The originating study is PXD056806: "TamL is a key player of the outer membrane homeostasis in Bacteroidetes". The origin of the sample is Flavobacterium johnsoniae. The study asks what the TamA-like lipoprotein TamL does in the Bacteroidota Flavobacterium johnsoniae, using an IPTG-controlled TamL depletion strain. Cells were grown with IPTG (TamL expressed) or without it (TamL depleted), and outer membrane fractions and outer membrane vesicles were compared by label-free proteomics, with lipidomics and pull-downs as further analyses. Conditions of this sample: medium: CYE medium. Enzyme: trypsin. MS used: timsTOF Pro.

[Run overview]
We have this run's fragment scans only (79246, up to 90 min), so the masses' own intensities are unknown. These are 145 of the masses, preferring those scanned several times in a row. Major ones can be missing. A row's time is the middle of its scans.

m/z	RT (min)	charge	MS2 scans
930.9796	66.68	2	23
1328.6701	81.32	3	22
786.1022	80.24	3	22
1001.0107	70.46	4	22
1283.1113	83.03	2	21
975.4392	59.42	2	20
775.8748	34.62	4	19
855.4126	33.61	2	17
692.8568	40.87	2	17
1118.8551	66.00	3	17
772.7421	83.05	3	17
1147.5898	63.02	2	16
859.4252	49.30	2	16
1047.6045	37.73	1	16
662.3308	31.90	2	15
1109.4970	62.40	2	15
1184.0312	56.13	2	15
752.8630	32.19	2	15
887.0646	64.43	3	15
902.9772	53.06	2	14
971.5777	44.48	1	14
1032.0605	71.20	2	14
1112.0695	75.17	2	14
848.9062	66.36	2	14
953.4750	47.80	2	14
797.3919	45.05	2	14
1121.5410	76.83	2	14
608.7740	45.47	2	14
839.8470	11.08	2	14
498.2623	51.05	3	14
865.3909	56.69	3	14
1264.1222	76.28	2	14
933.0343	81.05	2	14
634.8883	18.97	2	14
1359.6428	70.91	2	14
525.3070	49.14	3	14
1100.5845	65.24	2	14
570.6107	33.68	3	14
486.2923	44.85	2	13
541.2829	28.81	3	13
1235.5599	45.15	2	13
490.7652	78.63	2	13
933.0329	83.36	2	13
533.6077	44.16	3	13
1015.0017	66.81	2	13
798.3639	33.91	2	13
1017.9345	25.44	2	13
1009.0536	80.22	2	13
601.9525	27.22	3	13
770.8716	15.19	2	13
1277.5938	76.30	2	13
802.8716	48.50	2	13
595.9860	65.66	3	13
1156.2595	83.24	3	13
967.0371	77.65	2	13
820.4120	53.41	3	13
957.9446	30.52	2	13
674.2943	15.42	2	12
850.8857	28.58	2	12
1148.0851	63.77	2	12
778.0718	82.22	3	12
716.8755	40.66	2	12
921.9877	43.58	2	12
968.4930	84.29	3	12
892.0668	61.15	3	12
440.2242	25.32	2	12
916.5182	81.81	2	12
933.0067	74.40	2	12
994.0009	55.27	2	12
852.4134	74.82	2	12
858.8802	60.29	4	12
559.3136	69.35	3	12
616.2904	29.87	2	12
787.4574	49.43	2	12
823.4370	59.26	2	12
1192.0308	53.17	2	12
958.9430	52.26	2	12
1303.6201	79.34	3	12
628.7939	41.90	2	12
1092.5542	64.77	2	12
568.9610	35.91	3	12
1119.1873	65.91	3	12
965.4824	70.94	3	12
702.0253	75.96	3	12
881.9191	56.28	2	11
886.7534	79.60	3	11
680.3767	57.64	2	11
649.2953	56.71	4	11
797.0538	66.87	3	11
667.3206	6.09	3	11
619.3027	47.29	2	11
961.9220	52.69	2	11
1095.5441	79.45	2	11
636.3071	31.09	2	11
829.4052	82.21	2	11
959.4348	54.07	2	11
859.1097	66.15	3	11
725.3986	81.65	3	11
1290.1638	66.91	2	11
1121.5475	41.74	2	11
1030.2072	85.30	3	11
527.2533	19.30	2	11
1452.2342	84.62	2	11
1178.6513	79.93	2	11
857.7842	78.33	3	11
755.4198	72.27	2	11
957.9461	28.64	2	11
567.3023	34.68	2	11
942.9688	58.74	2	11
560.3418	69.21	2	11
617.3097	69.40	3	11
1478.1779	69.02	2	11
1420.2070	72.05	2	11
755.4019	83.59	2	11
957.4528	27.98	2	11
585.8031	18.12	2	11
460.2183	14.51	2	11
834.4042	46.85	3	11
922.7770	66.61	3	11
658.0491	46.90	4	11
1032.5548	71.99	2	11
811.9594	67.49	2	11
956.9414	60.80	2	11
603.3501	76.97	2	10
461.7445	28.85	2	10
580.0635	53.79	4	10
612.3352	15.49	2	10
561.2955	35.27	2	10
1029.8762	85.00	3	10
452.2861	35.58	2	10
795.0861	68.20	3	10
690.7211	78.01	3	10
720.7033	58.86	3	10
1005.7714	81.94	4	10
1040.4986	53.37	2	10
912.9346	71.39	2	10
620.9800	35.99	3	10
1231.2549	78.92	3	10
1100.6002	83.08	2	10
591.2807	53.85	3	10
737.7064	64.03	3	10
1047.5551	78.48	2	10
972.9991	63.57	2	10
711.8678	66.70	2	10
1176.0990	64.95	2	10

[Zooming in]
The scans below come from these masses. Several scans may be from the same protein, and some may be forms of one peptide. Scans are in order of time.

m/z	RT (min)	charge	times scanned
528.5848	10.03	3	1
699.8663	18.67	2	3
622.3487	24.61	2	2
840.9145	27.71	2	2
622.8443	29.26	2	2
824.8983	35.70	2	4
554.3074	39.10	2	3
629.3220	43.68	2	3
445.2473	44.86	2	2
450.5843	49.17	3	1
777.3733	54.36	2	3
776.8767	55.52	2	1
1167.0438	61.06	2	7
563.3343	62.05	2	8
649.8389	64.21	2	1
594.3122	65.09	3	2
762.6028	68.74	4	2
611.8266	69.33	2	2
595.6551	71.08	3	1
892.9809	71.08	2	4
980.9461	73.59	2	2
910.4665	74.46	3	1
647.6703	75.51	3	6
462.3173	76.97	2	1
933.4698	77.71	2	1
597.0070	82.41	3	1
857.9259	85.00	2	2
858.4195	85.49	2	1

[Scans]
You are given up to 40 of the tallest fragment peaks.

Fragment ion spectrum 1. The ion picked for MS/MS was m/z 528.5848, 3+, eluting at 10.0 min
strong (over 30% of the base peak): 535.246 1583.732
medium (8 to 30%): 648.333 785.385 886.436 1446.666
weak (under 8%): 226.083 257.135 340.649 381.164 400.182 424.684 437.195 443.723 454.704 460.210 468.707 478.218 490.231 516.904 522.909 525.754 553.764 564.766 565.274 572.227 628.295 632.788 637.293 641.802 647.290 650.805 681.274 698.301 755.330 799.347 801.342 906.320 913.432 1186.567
Suggested sequence: HFNGNQTHIGTSDR
Confidence in the match: confident
Protein: Carboxypeptidase-like regulatory domain-containing protein (Fjoh_0129, A5FNP6)
Labelled peaks: 257.135 a_2+ | 340.649 b_6-H2O++ | 381.164 b_3-H2O+ | 400.182 b_7++ | 443.723 y_8++ | 460.210 y_4-H2O+ | 468.707 b_8++ | 478.218 y_4+ | 522.909 precursor-NH3+++ | 535.246 y_5+ | 553.764 b_10++ | 564.766 y_10++ | 641.802 y_12-NH3++ | 648.333 y_6+ | 681.274 b_6-NH3+ | 698.301 b_6+ | 785.385 y_7+ | 799.347 b_7+ | 886.436 y_8+ | 1446.666 y_13+ | 1583.732 precursor+

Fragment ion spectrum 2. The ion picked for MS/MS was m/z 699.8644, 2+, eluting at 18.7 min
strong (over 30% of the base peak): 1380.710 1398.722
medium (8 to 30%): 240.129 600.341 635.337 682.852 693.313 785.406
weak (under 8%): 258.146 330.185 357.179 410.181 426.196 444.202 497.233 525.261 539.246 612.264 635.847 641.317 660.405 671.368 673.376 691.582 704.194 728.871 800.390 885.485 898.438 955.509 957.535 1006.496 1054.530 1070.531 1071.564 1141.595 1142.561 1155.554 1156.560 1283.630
Suggested sequence: EKADAVNALNEPK
Confidence in the match: confident
Protein: NLP/P60 protein peptidase family C40 (Fjoh_1954, A5FIH4)
Labelled peaks: 240.129 b_2-H2O+ | 258.146 b_2+ | 426.196 b_4-H2O+ | 444.202 b_4+ | 497.233 b_5-H2O+ | 600.341 y_5+ | 635.337 y_12++ | 671.368 y_6+ | 785.406 y_7+ | 955.509 y_9+ | 1070.531 y_10+ | 1141.595 y_11+ | 1155.554 b_11+

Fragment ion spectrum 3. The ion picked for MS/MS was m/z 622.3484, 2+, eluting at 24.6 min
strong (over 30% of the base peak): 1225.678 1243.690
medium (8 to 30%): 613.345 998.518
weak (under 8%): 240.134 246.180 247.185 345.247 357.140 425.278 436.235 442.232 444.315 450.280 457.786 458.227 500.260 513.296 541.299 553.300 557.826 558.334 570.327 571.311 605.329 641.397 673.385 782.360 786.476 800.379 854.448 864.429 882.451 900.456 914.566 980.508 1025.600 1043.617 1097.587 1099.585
Suggested sequence: EAEKLNDVVVK
Confidence in the match: confident
Protein: TonB-dependent receptor, plug (Fjoh_3179, A5FF33)
Labelled peaks: 246.180 y_2+ | 345.247 y_3+ | 442.232 int. LNDV | 444.315 y_4+ | 457.786 y_8++ | 458.227 b_4+ | 513.296 y_9-H2O++ | 553.300 b_5-H2O+ | 557.826 y_10++ | 571.311 b_5+ | 613.345 precursor-H2O++ | 673.385 y_6+ | 782.360 b_7-H2O+ | 786.476 y_7+ | 800.379 b_7+ | 914.566 y_8+ | 980.508 b_9-H2O+ | 998.518 b_9+ | 1025.600 y_9-H2O+ | 1043.617 y_9+ | 1097.587 b_10+ | 1243.690 precursor+

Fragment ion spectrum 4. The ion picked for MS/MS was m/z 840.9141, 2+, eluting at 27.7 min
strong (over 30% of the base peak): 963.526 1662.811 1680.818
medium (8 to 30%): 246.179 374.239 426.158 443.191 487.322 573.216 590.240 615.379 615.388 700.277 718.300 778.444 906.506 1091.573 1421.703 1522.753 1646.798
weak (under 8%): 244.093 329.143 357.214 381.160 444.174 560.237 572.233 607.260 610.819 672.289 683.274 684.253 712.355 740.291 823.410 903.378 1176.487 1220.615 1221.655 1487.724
Suggested sequence: GTTSNEQGQYQLQVK
Confidence in the match: confident
Protein: Carboxypeptidase-like regulatory domain-containing protein (Fjoh_0129, A5FNP6)
Labelled peaks: 244.093 int. NE | 246.179 y_2+ | 329.143 b_4-H2O+ | 357.214 y_3-NH3+ | 374.239 y_3+ | 443.191 b_5-H2O+ | 444.174 b_5-NH3+ | 487.322 y_4+ | 572.233 b_6-H2O+ | 573.216 b_6-NH3+ | 590.240 b_6+ | 610.819 y_10++ | 615.379 y_5+ | 700.277 b_7-H2O+ | 718.300 b_7+ | 778.444 y_6+ | 903.378 b_9+ | 906.506 y_7+ | 963.526 y_8+ | 1091.573 y_9+ | 1176.487 b_11-H2O+ | 1220.615 y_10+ | 1421.703 y_12+ | 1522.753 y_13+ | 1680.818 precursor+

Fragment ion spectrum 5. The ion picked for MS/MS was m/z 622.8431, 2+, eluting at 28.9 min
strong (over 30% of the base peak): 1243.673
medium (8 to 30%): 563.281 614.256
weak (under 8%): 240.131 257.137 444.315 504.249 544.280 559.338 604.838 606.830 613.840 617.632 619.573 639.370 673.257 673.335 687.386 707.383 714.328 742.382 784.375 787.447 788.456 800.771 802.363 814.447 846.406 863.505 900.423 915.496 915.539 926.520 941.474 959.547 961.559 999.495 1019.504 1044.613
Against scan 3, this peptide measures about 0.99 Da heavier. Recurring here: that scan's y_4+. Moved by the same mass: scan 3's b_9+ to 999.495, y_7+ to 787.447, y_8+ to 915.539.
Suggested sequence: EAEKLN(deam)DVVVK
Confidence in the match: probable
Protein: TonB-dependent receptor, plug (Fjoh_3179, A5FF33)
Labelled peaks: 444.315 y_4+ | 559.338 y_5+ | 613.840 precursor-H2O++ | 787.447 y_7+ | 900.423 b_8+ | 915.539 y_8+ | 999.495 b_9+

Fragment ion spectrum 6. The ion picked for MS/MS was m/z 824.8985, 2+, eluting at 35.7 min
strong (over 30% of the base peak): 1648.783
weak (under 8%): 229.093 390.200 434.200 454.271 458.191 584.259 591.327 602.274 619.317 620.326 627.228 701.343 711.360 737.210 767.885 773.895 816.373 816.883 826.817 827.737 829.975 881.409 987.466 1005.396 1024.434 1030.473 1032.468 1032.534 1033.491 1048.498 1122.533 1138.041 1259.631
Suggested sequence: NNYKVDVDVPDDAGK
Confidence in the match: probable
Protein: TonB-dependent receptor, plug (Fjoh_3179, A5FF33)
Labelled peaks: 229.093 b_2+ | 390.200 y_4+ | 584.259 y_6-H2O+ | 591.327 a_5+ | 602.274 y_6+ | 619.317 b_5+ | 620.326 y_12-H2O++ | 701.343 y_7+ | 767.885 y_14++ | 816.373 y_8+ | 1030.473 y_10+ | 1648.783 precursor+

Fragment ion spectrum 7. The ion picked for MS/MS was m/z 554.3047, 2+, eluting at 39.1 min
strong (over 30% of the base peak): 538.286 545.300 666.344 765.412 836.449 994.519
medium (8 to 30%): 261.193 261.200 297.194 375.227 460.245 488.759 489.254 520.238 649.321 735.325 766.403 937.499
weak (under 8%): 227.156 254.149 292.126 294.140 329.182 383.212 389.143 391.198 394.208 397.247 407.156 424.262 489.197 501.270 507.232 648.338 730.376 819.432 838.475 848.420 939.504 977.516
Suggested sequence: IGTAVQYDLK
Confidence in the match: confident
Protein: Carboxypeptidase-like regulatory domain-containing protein (Fjoh_0129, A5FNP6)
Labelled peaks: 254.149 b_3-H2O+ | 329.182 int. GTAV | 375.227 y_3+ | 383.212 y_6++ | 391.198 int. VQY | 407.156 int. QYD | 460.245 y_8-H2O++ | 488.759 y_9-H2O++ | 489.254 y_9-NH3++ | 520.238 int. QYDL | 538.286 y_4+ | 545.300 precursor-H2O++ | 648.338 y_5-H2O+ | 649.321 y_5-NH3+ | 666.344 y_5+ | 765.412 y_6+ | 819.432 y_7-NH3+ | 836.449 y_7+ | 848.420 b_8+ | 937.499 y_8+ | 994.519 y_9+

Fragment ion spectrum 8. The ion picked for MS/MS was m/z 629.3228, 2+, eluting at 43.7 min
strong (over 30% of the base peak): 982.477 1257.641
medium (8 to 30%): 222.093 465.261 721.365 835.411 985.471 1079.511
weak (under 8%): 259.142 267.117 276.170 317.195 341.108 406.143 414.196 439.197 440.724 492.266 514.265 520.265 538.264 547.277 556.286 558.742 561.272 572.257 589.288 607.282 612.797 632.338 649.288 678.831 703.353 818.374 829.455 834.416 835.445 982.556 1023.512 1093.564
Suggested sequence: FKFNEQFAAR
Confidence in the match: probable
Protein: TonB-dependent receptor, plug (Fjoh_3179, A5FF33)
Labelled peaks: 259.142 b_2-NH3+ | 276.170 b_2+ | 317.195 y_3+ | 547.277 y_9-NH3++ | 703.353 y_6-H2O+ | 721.365 y_6+ | 818.374 y_7-NH3+ | 835.411 y_7+ | 982.477 y_8+ | 1257.641 precursor+

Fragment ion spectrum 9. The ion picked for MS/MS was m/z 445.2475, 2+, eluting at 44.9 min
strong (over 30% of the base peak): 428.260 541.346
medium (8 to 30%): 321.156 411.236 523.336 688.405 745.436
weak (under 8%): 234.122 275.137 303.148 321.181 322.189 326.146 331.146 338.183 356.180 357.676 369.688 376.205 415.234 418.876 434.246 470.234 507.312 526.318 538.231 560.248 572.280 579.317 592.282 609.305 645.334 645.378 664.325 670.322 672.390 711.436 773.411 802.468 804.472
Suggested sequence: SGGFIPGVR
Confidence in the match: confident
Protein: Protein translocase subunit SecY (secY, A0A1M7D911)
Labelled peaks: 331.146 b_4-H2O+ | 411.236 y_4-NH3+ | 415.234 int. GFIP | 428.260 y_4+ | 541.346 y_5+ | 688.405 y_6+ | 745.436 y_7+ | 802.468 y_8+

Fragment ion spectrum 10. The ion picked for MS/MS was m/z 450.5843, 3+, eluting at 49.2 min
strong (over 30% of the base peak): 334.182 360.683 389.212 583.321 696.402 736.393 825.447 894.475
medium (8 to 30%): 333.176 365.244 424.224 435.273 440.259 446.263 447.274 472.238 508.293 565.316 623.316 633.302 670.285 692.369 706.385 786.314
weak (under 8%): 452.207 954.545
Suggested sequence: IAPDGSIIHIGEK
Confidence in the match: probable
Protein: Oxygen sensor histidine kinase NreB (Fjoh_4627, A5FAZ2)
Labelled peaks: 333.176 y_3+ | 389.212 y_11+++ | 440.259 y_8-NH3++ | 446.263 y_4+ | 565.316 y_5-H2O+ | 583.321 y_5+ | 696.402 y_6+

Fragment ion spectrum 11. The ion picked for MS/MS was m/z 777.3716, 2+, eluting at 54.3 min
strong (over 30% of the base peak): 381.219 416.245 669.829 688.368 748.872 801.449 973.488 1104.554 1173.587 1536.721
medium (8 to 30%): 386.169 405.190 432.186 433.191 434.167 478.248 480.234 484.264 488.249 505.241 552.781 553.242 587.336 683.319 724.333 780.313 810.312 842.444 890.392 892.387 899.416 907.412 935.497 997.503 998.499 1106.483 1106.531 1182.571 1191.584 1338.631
Suggested sequence: TNFSMN(deam)GLTGNQIR
Confidence in the match: probable
Protein: TonB-dependent receptor, plug (Fjoh_3179, A5FF33)
Labelled peaks: 432.186 b_4-H2O+ | 478.248 y_9-H2O++ | 552.781 y_10++ | 587.336 y_5+ | 669.829 y_12++ | 688.368 y_6+ | 801.449 y_7+ | 973.488 y_9+ | 1104.554 y_10+ | 1173.587 y_11-H2O+ | 1191.584 y_11+ | 1338.631 y_12+

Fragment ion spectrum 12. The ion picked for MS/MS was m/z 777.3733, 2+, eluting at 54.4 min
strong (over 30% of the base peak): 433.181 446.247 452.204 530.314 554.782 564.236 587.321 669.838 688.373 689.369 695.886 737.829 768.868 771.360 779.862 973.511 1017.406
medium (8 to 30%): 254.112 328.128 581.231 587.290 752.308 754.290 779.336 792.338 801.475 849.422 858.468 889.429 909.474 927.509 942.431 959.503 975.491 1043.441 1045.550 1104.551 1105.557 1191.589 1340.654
Same precursor as scan 11 and at about the same time. Shared peaks include scan 11's y_5+, y_6+, y_10+, y_11+ and y_12++.
Suggested sequence: TNFSMN(deam)GLTGNQIR
Confidence in the match: probable
Protein: TonB-dependent receptor, plug (Fjoh_3179, A5FF33)
Labelled peaks: 530.314 y_4+ | 581.231 b_5+ | 587.290 y_11-H2O++ | 587.321 y_5+ | 669.838 y_12++ | 688.373 y_6+ | 768.868 precursor-NH3++ | 858.468 y_8+ | 973.511 y_9+ | 1104.551 y_10+ | 1105.557 y_10+ isotope | 1191.589 y_11+

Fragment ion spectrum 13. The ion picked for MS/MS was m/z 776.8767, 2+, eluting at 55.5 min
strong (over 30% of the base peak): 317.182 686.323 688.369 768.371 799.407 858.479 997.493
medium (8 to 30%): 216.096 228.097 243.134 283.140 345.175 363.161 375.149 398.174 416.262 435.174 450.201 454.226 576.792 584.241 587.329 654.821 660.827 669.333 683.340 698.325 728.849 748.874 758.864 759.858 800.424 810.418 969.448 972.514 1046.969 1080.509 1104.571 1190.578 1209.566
Compared with scan 11, the neutral mass is about 0.99 Da lighter. Recurring here: that scan's y_5+ and y_6+. Moved by the same mass, divided by the ion's charge: scan 11's y_9+ to 972.514, y_11+ to 1190.578, y_12++ to 669.333.
Suggested sequence: TNFSMNGLTGNQIR
Confidence in the match: confident
Protein: TonB-dependent receptor, plug (Fjoh_3179, A5FF33)
Labelled peaks: 216.096 b_2+ | 363.161 b_3+ | 416.262 y_3+ | 450.201 b_4+ | 587.329 y_5+ | 660.827 y_12-NH3++ | 669.333 y_12++ | 688.369 y_6+ | 768.371 precursor-NH3++ | 858.479 y_8+ | 972.514 y_9+ | 1190.578 y_11+

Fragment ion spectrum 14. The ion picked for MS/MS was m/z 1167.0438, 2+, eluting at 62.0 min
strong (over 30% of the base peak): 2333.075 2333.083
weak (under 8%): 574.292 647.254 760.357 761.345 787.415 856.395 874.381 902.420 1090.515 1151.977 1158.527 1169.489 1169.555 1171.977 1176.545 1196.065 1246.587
Suggested sequence: unknown

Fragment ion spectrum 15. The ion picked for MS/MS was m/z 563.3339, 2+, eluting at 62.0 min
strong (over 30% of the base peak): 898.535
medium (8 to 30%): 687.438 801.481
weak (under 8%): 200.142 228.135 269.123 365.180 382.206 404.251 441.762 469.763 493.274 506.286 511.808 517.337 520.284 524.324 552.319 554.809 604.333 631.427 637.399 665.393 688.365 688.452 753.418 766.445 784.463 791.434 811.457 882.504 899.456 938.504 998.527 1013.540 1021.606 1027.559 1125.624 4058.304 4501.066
Suggested sequence: LNPNGLKELK
Confidence in the match: possible
Not ruled out: LNNPGLKELK (unlikely)
Labelled peaks, taking the likeliest candidate: 200.142 a_2+ | 228.135 b_2+ | 269.123 int. PNG | 382.206 int. PNGL | 517.337 y_4+ | 687.438 y_6+ | 784.463 y_7-NH3+ | 801.481 y_7+ | 898.535 y_8+

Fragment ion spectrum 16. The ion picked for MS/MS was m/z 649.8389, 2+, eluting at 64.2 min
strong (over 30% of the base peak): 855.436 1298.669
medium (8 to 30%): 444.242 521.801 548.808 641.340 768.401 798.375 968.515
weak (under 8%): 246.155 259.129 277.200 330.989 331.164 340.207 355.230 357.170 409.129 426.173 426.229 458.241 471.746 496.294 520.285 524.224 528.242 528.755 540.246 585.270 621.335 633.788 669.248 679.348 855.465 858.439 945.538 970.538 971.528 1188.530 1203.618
Suggested sequence: SDKLSFFLDAR
Confidence in the match: confident
Protein: TonB-dependent receptor, plug (Fjoh_3179, A5FF33)
Labelled peaks: 246.155 y_2+ | 331.164 b_3+ | 426.229 b_4-H2O+ | 444.242 b_4+ | 548.808 y_9++ | 621.335 y_5+ | 768.401 y_6+ | 855.436 y_7+ | 968.515 y_8+ | 1298.669 precursor+

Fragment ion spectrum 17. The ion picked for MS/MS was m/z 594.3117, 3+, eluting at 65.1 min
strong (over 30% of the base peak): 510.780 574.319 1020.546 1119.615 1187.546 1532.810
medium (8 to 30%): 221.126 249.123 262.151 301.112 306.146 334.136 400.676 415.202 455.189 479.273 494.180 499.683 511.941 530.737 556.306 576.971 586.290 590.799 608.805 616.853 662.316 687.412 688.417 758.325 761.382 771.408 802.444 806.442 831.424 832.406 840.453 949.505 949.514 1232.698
Suggested sequence: TFGNEIVAFDLNANKK
Confidence in the match: confident
Protein: Carboxypeptidase-like regulatory domain-containing protein (Fjoh_0129, A5FNP6)
Labelled peaks: 221.126 a_2+ | 249.123 b_2+ | 301.112 int. GNE | 306.146 b_3+ | 510.780 y_9++ | 616.853 y_11++ | 662.316 b_6+ | 687.412 y_6+ | 761.382 b_7+ | 802.444 y_7+ | 831.424 y_15-H2O++ | 832.406 b_8+ | 840.453 y_15++ | 949.514 y_8+ | 1020.546 y_9+ | 1119.615 y_10+ | 1232.698 y_11+ | 1532.810 y_14+

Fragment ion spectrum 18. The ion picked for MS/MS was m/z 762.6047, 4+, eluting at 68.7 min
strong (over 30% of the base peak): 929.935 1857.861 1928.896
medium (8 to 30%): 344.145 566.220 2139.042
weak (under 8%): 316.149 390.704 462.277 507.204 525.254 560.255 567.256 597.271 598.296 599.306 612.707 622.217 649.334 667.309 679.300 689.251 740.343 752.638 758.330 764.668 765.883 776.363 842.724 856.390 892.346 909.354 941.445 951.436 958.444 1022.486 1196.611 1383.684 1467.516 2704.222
Suggested sequence: DDIYSSNNPLAPDDFSTPAFSQHHLMK
Confidence in the match: probable
Protein: Carboxypeptidase-like regulatory domain-containing protein (Fjoh_0129, A5FNP6)
Labelled peaks: 316.149 a_3+ | 344.145 b_3+ | 507.204 b_4+ | 598.296 y_10++ | 758.330 precursor-NH3++++ | 765.883 y_13++ | 892.346 b_8-NH3+ | 909.354 b_8+ | 1383.684 y_12+ | 1857.861 y_16+ | 1928.896 y_17+ | 2139.042 y_19+ | 2704.222 y_24+

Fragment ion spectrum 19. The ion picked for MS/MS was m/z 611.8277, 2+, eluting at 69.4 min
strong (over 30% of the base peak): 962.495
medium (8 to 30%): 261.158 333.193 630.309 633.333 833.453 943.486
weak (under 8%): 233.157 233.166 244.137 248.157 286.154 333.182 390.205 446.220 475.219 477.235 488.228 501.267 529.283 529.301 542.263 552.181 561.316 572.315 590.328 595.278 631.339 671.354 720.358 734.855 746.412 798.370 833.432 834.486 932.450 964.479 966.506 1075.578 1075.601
Suggested sequence: FIESLSNVWK
Confidence in the match: confident
Protein: Protein translocase subunit SecY (secY, A0A1M7D911)
Labelled peaks: 233.166 a_2+ | 261.158 b_2+ | 286.154 int. VW | 333.193 y_2+ | 390.205 b_3+ | 477.235 b_4+ | 529.283 y_4-NH3+ | 572.315 b_5-H2O+ | 590.328 b_5+ | 633.333 y_5+ | 746.412 y_6+ | 833.453 y_7+ | 962.495 y_8+ | 1075.578 y_9+

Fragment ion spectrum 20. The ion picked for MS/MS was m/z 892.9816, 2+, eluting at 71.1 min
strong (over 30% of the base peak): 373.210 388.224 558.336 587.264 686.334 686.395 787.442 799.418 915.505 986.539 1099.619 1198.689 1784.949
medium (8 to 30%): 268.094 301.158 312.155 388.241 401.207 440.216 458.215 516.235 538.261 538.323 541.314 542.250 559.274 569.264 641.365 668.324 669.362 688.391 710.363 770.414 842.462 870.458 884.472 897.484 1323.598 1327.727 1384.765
Suggested sequence: TADLGEVLAQTQGINVR
Confidence in the match: confident
Protein: TonB-dependent receptor, plug (Fjoh_3179, A5FF33)
Labelled peaks: 373.210 a_4+ | 388.224 y_3+ | 401.207 b_4+ | 440.216 b_5-H2O+ | 541.314 y_5-NH3+ | 558.336 y_5+ | 559.274 a_6+ | 569.264 b_6-H2O+ | 587.264 b_6+ | 668.324 b_7-H2O+ | 669.362 y_6-NH3+ | 686.334 b_7+ | 686.395 y_6+ | 770.414 y_7-NH3+ | 787.442 y_7+ | 799.418 b_8+ | 842.462 y_16++ | 870.458 b_9+ | 884.472 precursor-NH3++ | 897.484 y_8-H2O+ | 915.505 y_8+ | 986.539 y_9+ | 1099.619 y_10+ | 1198.689 y_11+ | 1327.727 y_12+ | 1384.765 y_13+ | 1784.949 precursor+

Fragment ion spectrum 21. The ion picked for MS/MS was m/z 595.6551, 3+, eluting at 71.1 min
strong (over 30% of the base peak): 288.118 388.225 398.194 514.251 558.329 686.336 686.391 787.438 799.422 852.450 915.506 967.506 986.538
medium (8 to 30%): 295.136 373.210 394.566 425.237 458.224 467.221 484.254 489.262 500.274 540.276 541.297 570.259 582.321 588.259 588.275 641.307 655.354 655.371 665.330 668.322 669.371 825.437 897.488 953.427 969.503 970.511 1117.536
The same neutral mass as scan 20, in a different charge state and at about the same time. The peaks in common include scan 20's b_7+, b_8+, y_3+, y_5+, y_6+, y_7+, y_8+ and y_9+.
Suggested sequence: TADLGEVLAQTQGINVR
Confidence in the match: confident
Protein: TonB-dependent receptor, plug (Fjoh_3179, A5FF33)
Labelled peaks: 288.118 b_3+ | 388.225 y_3+ | 458.224 b_5+ | 558.329 y_5+ | 655.371 y_12-H2O++ | 668.322 b_7-H2O+ | 669.371 y_6-NH3+ | 686.336 b_7+ | 686.391 y_6+ | 787.438 y_7+ | 799.422 b_8+ | 852.450 b_9-H2O+ | 897.488 y_8-H2O+ | 915.506 y_8+ | 969.503 y_9-NH3+ | 986.538 y_9+

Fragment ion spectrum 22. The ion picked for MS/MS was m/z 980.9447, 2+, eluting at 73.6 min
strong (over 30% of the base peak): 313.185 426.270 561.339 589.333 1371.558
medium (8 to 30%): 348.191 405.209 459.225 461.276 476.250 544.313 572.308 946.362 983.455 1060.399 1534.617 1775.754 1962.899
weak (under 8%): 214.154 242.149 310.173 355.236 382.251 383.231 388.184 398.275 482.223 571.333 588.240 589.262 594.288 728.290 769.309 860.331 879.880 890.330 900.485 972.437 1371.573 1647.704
Suggested sequence: no reliable match
Seems to contain ions of: ALQLYPDVNSMMDGDYK, charge 2, m/z 980.44; its peaks: 310.173 y_2+ | 313.185 b_3+ | 426.270 b_4+ | 482.223 y_4+ | 589.333 b_5+ | 728.290 y_6+ | 900.485 b_8+ | 946.362 y_8+ | 1371.558 y_12+ | 1534.617 y_13+ | 1647.704 y_14+ | 1775.754 y_15+

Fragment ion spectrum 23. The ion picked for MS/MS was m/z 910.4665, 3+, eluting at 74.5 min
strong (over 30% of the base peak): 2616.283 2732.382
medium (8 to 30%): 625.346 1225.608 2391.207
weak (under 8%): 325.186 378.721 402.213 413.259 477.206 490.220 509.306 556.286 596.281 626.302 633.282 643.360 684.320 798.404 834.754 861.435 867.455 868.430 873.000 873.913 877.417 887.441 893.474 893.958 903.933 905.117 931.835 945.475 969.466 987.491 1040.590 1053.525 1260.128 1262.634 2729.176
Suggested sequence: LPQTDELFGDGQFIQGNLNLKPER
Confidence in the match: probable
Protein: TonB-dependent receptor, plug (Fjoh_3179, A5FF33)
Labelled peaks: 378.721 y_6++ | 684.320 b_6+ | 893.474 y_16++ | 1040.590 y_9+ | 1260.128 y_22++ | 2391.207 y_21+ | 2616.283 y_23+

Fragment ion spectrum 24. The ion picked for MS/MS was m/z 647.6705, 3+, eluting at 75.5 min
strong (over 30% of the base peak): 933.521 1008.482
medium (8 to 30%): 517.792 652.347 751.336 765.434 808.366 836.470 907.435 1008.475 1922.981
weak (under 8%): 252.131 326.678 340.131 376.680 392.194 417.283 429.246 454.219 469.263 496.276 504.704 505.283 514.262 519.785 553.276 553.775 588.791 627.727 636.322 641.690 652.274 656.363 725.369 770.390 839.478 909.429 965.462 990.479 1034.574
Suggested sequence: no confident match

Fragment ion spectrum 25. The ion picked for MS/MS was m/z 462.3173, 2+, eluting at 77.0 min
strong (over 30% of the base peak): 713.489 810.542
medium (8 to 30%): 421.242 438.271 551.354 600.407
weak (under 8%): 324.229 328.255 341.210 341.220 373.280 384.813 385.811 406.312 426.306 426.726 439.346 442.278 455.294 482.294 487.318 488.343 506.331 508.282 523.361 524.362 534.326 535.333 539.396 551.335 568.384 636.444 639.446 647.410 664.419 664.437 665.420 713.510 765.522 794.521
Suggested sequence: IPLLNLLK
Confidence in the match: confident
Protein: Carboxypeptidase-like regulatory domain-containing protein (Fjoh_0129, A5FNP6)
Labelled peaks: 324.229 b_3+ | 341.220 int. LLN | 373.280 y_3+ | 438.271 int. PLLN | 487.318 y_4+ | 523.361 a_5+ | 534.326 b_5-NH3+ | 551.354 b_5+ | 600.407 y_5+ | 636.444 a_6+ | 647.410 b_6-NH3+ | 664.437 b_6+ | 713.489 y_6+ | 810.542 y_7+

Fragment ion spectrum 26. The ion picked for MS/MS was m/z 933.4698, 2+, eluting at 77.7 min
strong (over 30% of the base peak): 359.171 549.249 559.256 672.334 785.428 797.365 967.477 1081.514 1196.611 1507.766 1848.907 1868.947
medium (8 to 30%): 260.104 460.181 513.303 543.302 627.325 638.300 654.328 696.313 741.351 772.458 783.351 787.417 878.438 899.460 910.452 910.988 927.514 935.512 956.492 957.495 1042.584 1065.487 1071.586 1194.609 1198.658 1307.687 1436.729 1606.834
Suggested sequence: MQVAELLNGITFSDEAK
Confidence in the match: confident
Protein: Methionyl-tRNA formyltransferase (fmt, A5FNN7)
Labelled peaks: 260.104 b_2+ | 359.171 b_3+ | 549.249 y_5+ | 559.256 b_5+ | 654.328 b_6-H2O+ | 672.334 b_6+ | 696.313 y_6+ | 785.428 b_7+ | 797.365 y_7+ | 899.460 b_8+ | 910.452 y_8+ | 956.492 b_9+ | 957.495 b_9+ isotope | 967.477 y_9+ | 1081.514 y_10+ | 1194.609 y_11+ | 1307.687 y_12+ | 1436.729 y_13+ | 1507.766 y_14+ | 1606.834 y_15+

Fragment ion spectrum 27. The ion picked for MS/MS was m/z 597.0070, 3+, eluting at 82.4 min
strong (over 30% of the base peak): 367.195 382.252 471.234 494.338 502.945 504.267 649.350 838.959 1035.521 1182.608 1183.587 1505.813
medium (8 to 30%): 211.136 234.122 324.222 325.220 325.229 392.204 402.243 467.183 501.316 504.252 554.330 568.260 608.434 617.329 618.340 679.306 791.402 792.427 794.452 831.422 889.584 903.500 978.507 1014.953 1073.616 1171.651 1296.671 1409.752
Suggested sequence: LGIPLIFGFDVIHGYK
Confidence in the match: confident
Protein: beta-glucosidase (SAMN05444388_11717, A0A1M5VEF9)
Labelled peaks: 367.195 y_3+ | 471.234 int. IHGY | 494.338 b_5+ | 504.252 y_4+ | 617.329 y_5+ | 831.422 y_7+ | 978.507 y_8+ | 1035.521 y_9+ | 1073.616 b_10+ | 1182.608 y_10+ | 1505.813 y_13+

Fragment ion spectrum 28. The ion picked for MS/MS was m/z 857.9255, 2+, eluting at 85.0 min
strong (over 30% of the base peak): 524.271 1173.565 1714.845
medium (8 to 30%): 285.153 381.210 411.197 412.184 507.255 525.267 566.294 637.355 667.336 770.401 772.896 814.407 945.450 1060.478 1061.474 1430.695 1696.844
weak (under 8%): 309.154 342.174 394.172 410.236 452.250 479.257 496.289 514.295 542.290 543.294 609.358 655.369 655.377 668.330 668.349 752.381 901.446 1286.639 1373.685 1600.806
Suggested sequence: NGLGSILDMFTGGAFSK
Confidence in the match: confident
Protein: Protein translocase subunit SecY (secY, A0A1M7D911)
Labelled peaks: 285.153 b_3+ | 342.174 b_4+ | 381.210 y_3+ | 411.197 b_5-H2O+ | 412.184 b_5-NH3+ | 452.250 y_4+ | 514.295 a_6+ | 525.267 b_6-NH3+ | 542.290 b_6+ | 566.294 y_6+ | 637.355 b_7-H2O+ | 655.377 b_7+ | 667.336 y_7+ | 752.381 b_8-H2O+ | 770.401 b_8+ | 814.407 y_8+ | 901.446 b_9+ | 945.450 y_9+ | 1060.478 y_10+ | 1173.565 y_11+ | 1286.639 y_12+ | 1373.685 y_13+ | 1430.695 y_14+ | 1600.806 y_16+ | 1714.845 precursor+

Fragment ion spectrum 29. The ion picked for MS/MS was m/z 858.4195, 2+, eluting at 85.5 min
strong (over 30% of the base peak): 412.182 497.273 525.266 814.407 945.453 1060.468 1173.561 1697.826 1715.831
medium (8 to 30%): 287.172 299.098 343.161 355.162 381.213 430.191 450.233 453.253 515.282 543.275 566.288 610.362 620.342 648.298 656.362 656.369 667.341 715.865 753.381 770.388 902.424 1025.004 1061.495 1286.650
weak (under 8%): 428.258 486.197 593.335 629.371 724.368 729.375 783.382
Compared with scan 28, the neutral mass is about 0.99 Da heavier. Shared peaks include scan 28's y_3+, y_6+, y_7+, y_8+, y_9+, y_10+, y_11+ and y_12+. Shifted by that mass: scan 28's b_4+ to 343.161, b_6+ to 543.275, b_7+ to 656.362, b_9+ to 902.424.
Suggested sequence: N(deam)GLGSILDMFTGGAFSK
Confidence in the match: confident
Protein: Protein translocase subunit SecY (secY, A0A1M7D911)
Labelled peaks: 343.161 b_4+ | 381.213 y_3+ | 412.182 b_5-H2O+ | 430.191 b_5+ | 515.282 a_6+ | 525.266 b_6-H2O+ | 543.275 b_6+ | 566.288 y_6+ | 656.362 b_7+ | 667.341 y_7+ | 715.865 y_14++ | 753.381 b_8-H2O+ | 814.407 y_8+ | 902.424 b_9+ | 945.453 y_9+ | 1060.468 y_10+ | 1173.561 y_11+ | 1286.650 y_12+ | 1715.831 precursor+

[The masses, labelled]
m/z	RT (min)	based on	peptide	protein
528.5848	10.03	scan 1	HFNGNQTHIGTSDR	Carboxypeptidase-like regulatory domain-containing protein (A5FNP6)
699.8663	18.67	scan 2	EKADAVNALNEPK	NLP/P60 protein peptidase family C40 (A5FIH4)
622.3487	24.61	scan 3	EAEKLNDVVVK	TonB-dependent receptor, plug (A5FF33)
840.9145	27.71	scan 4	GTTSNEQGQYQLQVK	Carboxypeptidase-like regulatory domain-containing protein (A5FNP6)
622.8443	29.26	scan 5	EAEKLN(deam)DVVVK	TonB-dependent receptor, plug (A5FF33)
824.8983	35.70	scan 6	NNYKVDVDVPDDAGK	TonB-dependent receptor, plug (A5FF33)
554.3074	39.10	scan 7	IGTAVQYDLK	Carboxypeptidase-like regulatory domain-containing protein (A5FNP6)
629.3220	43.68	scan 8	FKFNEQFAAR	TonB-dependent receptor, plug (A5FF33)
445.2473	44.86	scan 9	SGGFIPGVR	secY
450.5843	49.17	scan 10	IAPDGSIIHIGEK	Oxygen sensor histidine kinase NreB (A5FAZ2)
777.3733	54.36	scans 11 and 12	TNFSMN(deam)GLTGNQIR	TonB-dependent receptor, plug (A5FF33)
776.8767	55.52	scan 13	TNFSMNGLTGNQIR	TonB-dependent receptor, plug (A5FF33)
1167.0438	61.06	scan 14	unknown	-
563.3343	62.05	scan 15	LNPNGLKELK (uncertain)	-
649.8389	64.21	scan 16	SDKLSFFLDAR	TonB-dependent receptor, plug (A5FF33)
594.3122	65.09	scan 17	TFGNEIVAFDLNANKK	Carboxypeptidase-like regulatory domain-containing protein (A5FNP6)
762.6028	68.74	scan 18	DDIYSSNNPLAPDDFSTPAFSQHHLMK	Carboxypeptidase-like regulatory domain-containing protein (A5FNP6)
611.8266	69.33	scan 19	FIESLSNVWK	secY
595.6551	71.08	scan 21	TADLGEVLAQTQGINVR	TonB-dependent receptor, plug (A5FF33)
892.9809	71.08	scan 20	TADLGEVLAQTQGINVR	TonB-dependent receptor, plug (A5FF33)
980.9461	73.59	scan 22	unknown	-
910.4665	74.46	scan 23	LPQTDELFGDGQFIQGNLNLKPER	TonB-dependent receptor, plug (A5FF33)
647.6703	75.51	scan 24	unknown	-
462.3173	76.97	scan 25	IPLLNLLK	Carboxypeptidase-like regulatory domain-containing protein (A5FNP6)
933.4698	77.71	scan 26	MQVAELLNGITFSDEAK	fmt
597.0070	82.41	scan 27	LGIPLIFGFDVIHGYK	beta-glucosidase (A0A1M5VEF9)
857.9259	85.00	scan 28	NGLGSILDMFTGGAFSK	secY
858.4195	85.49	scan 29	N(deam)GLGSILDMFTGGAFSK	secY

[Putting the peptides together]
- Scans 1, 4, 7, 17, 18 and 25: 6 peptides of Carboxypeptidase-like regulatory domain-containing protein (Fjoh_0129, A5FNP6). These scans cover residues 45-59, 361-376, 594-620, 671-680, 709-722 and 758-765 of its 829 residues.
- Scans 3, 5, 6, 8, 11, 12, 13, 16, 20, 21 and 23: 7 peptides of TonB-dependent receptor, plug (Fjoh_3179, A5FF33). These scans cover residues 104-114, 141-157, 166-179, 280-294, 539-548, 557-580 and 703-713 of its 788 residues.
- Scans 9, 19, 28 and 29: 3 peptides of Protein translocase subunit SecY (secY, A0A1M7D911). These scans cover residues 4-13, 56-72 and 350-358 of its 448 residues.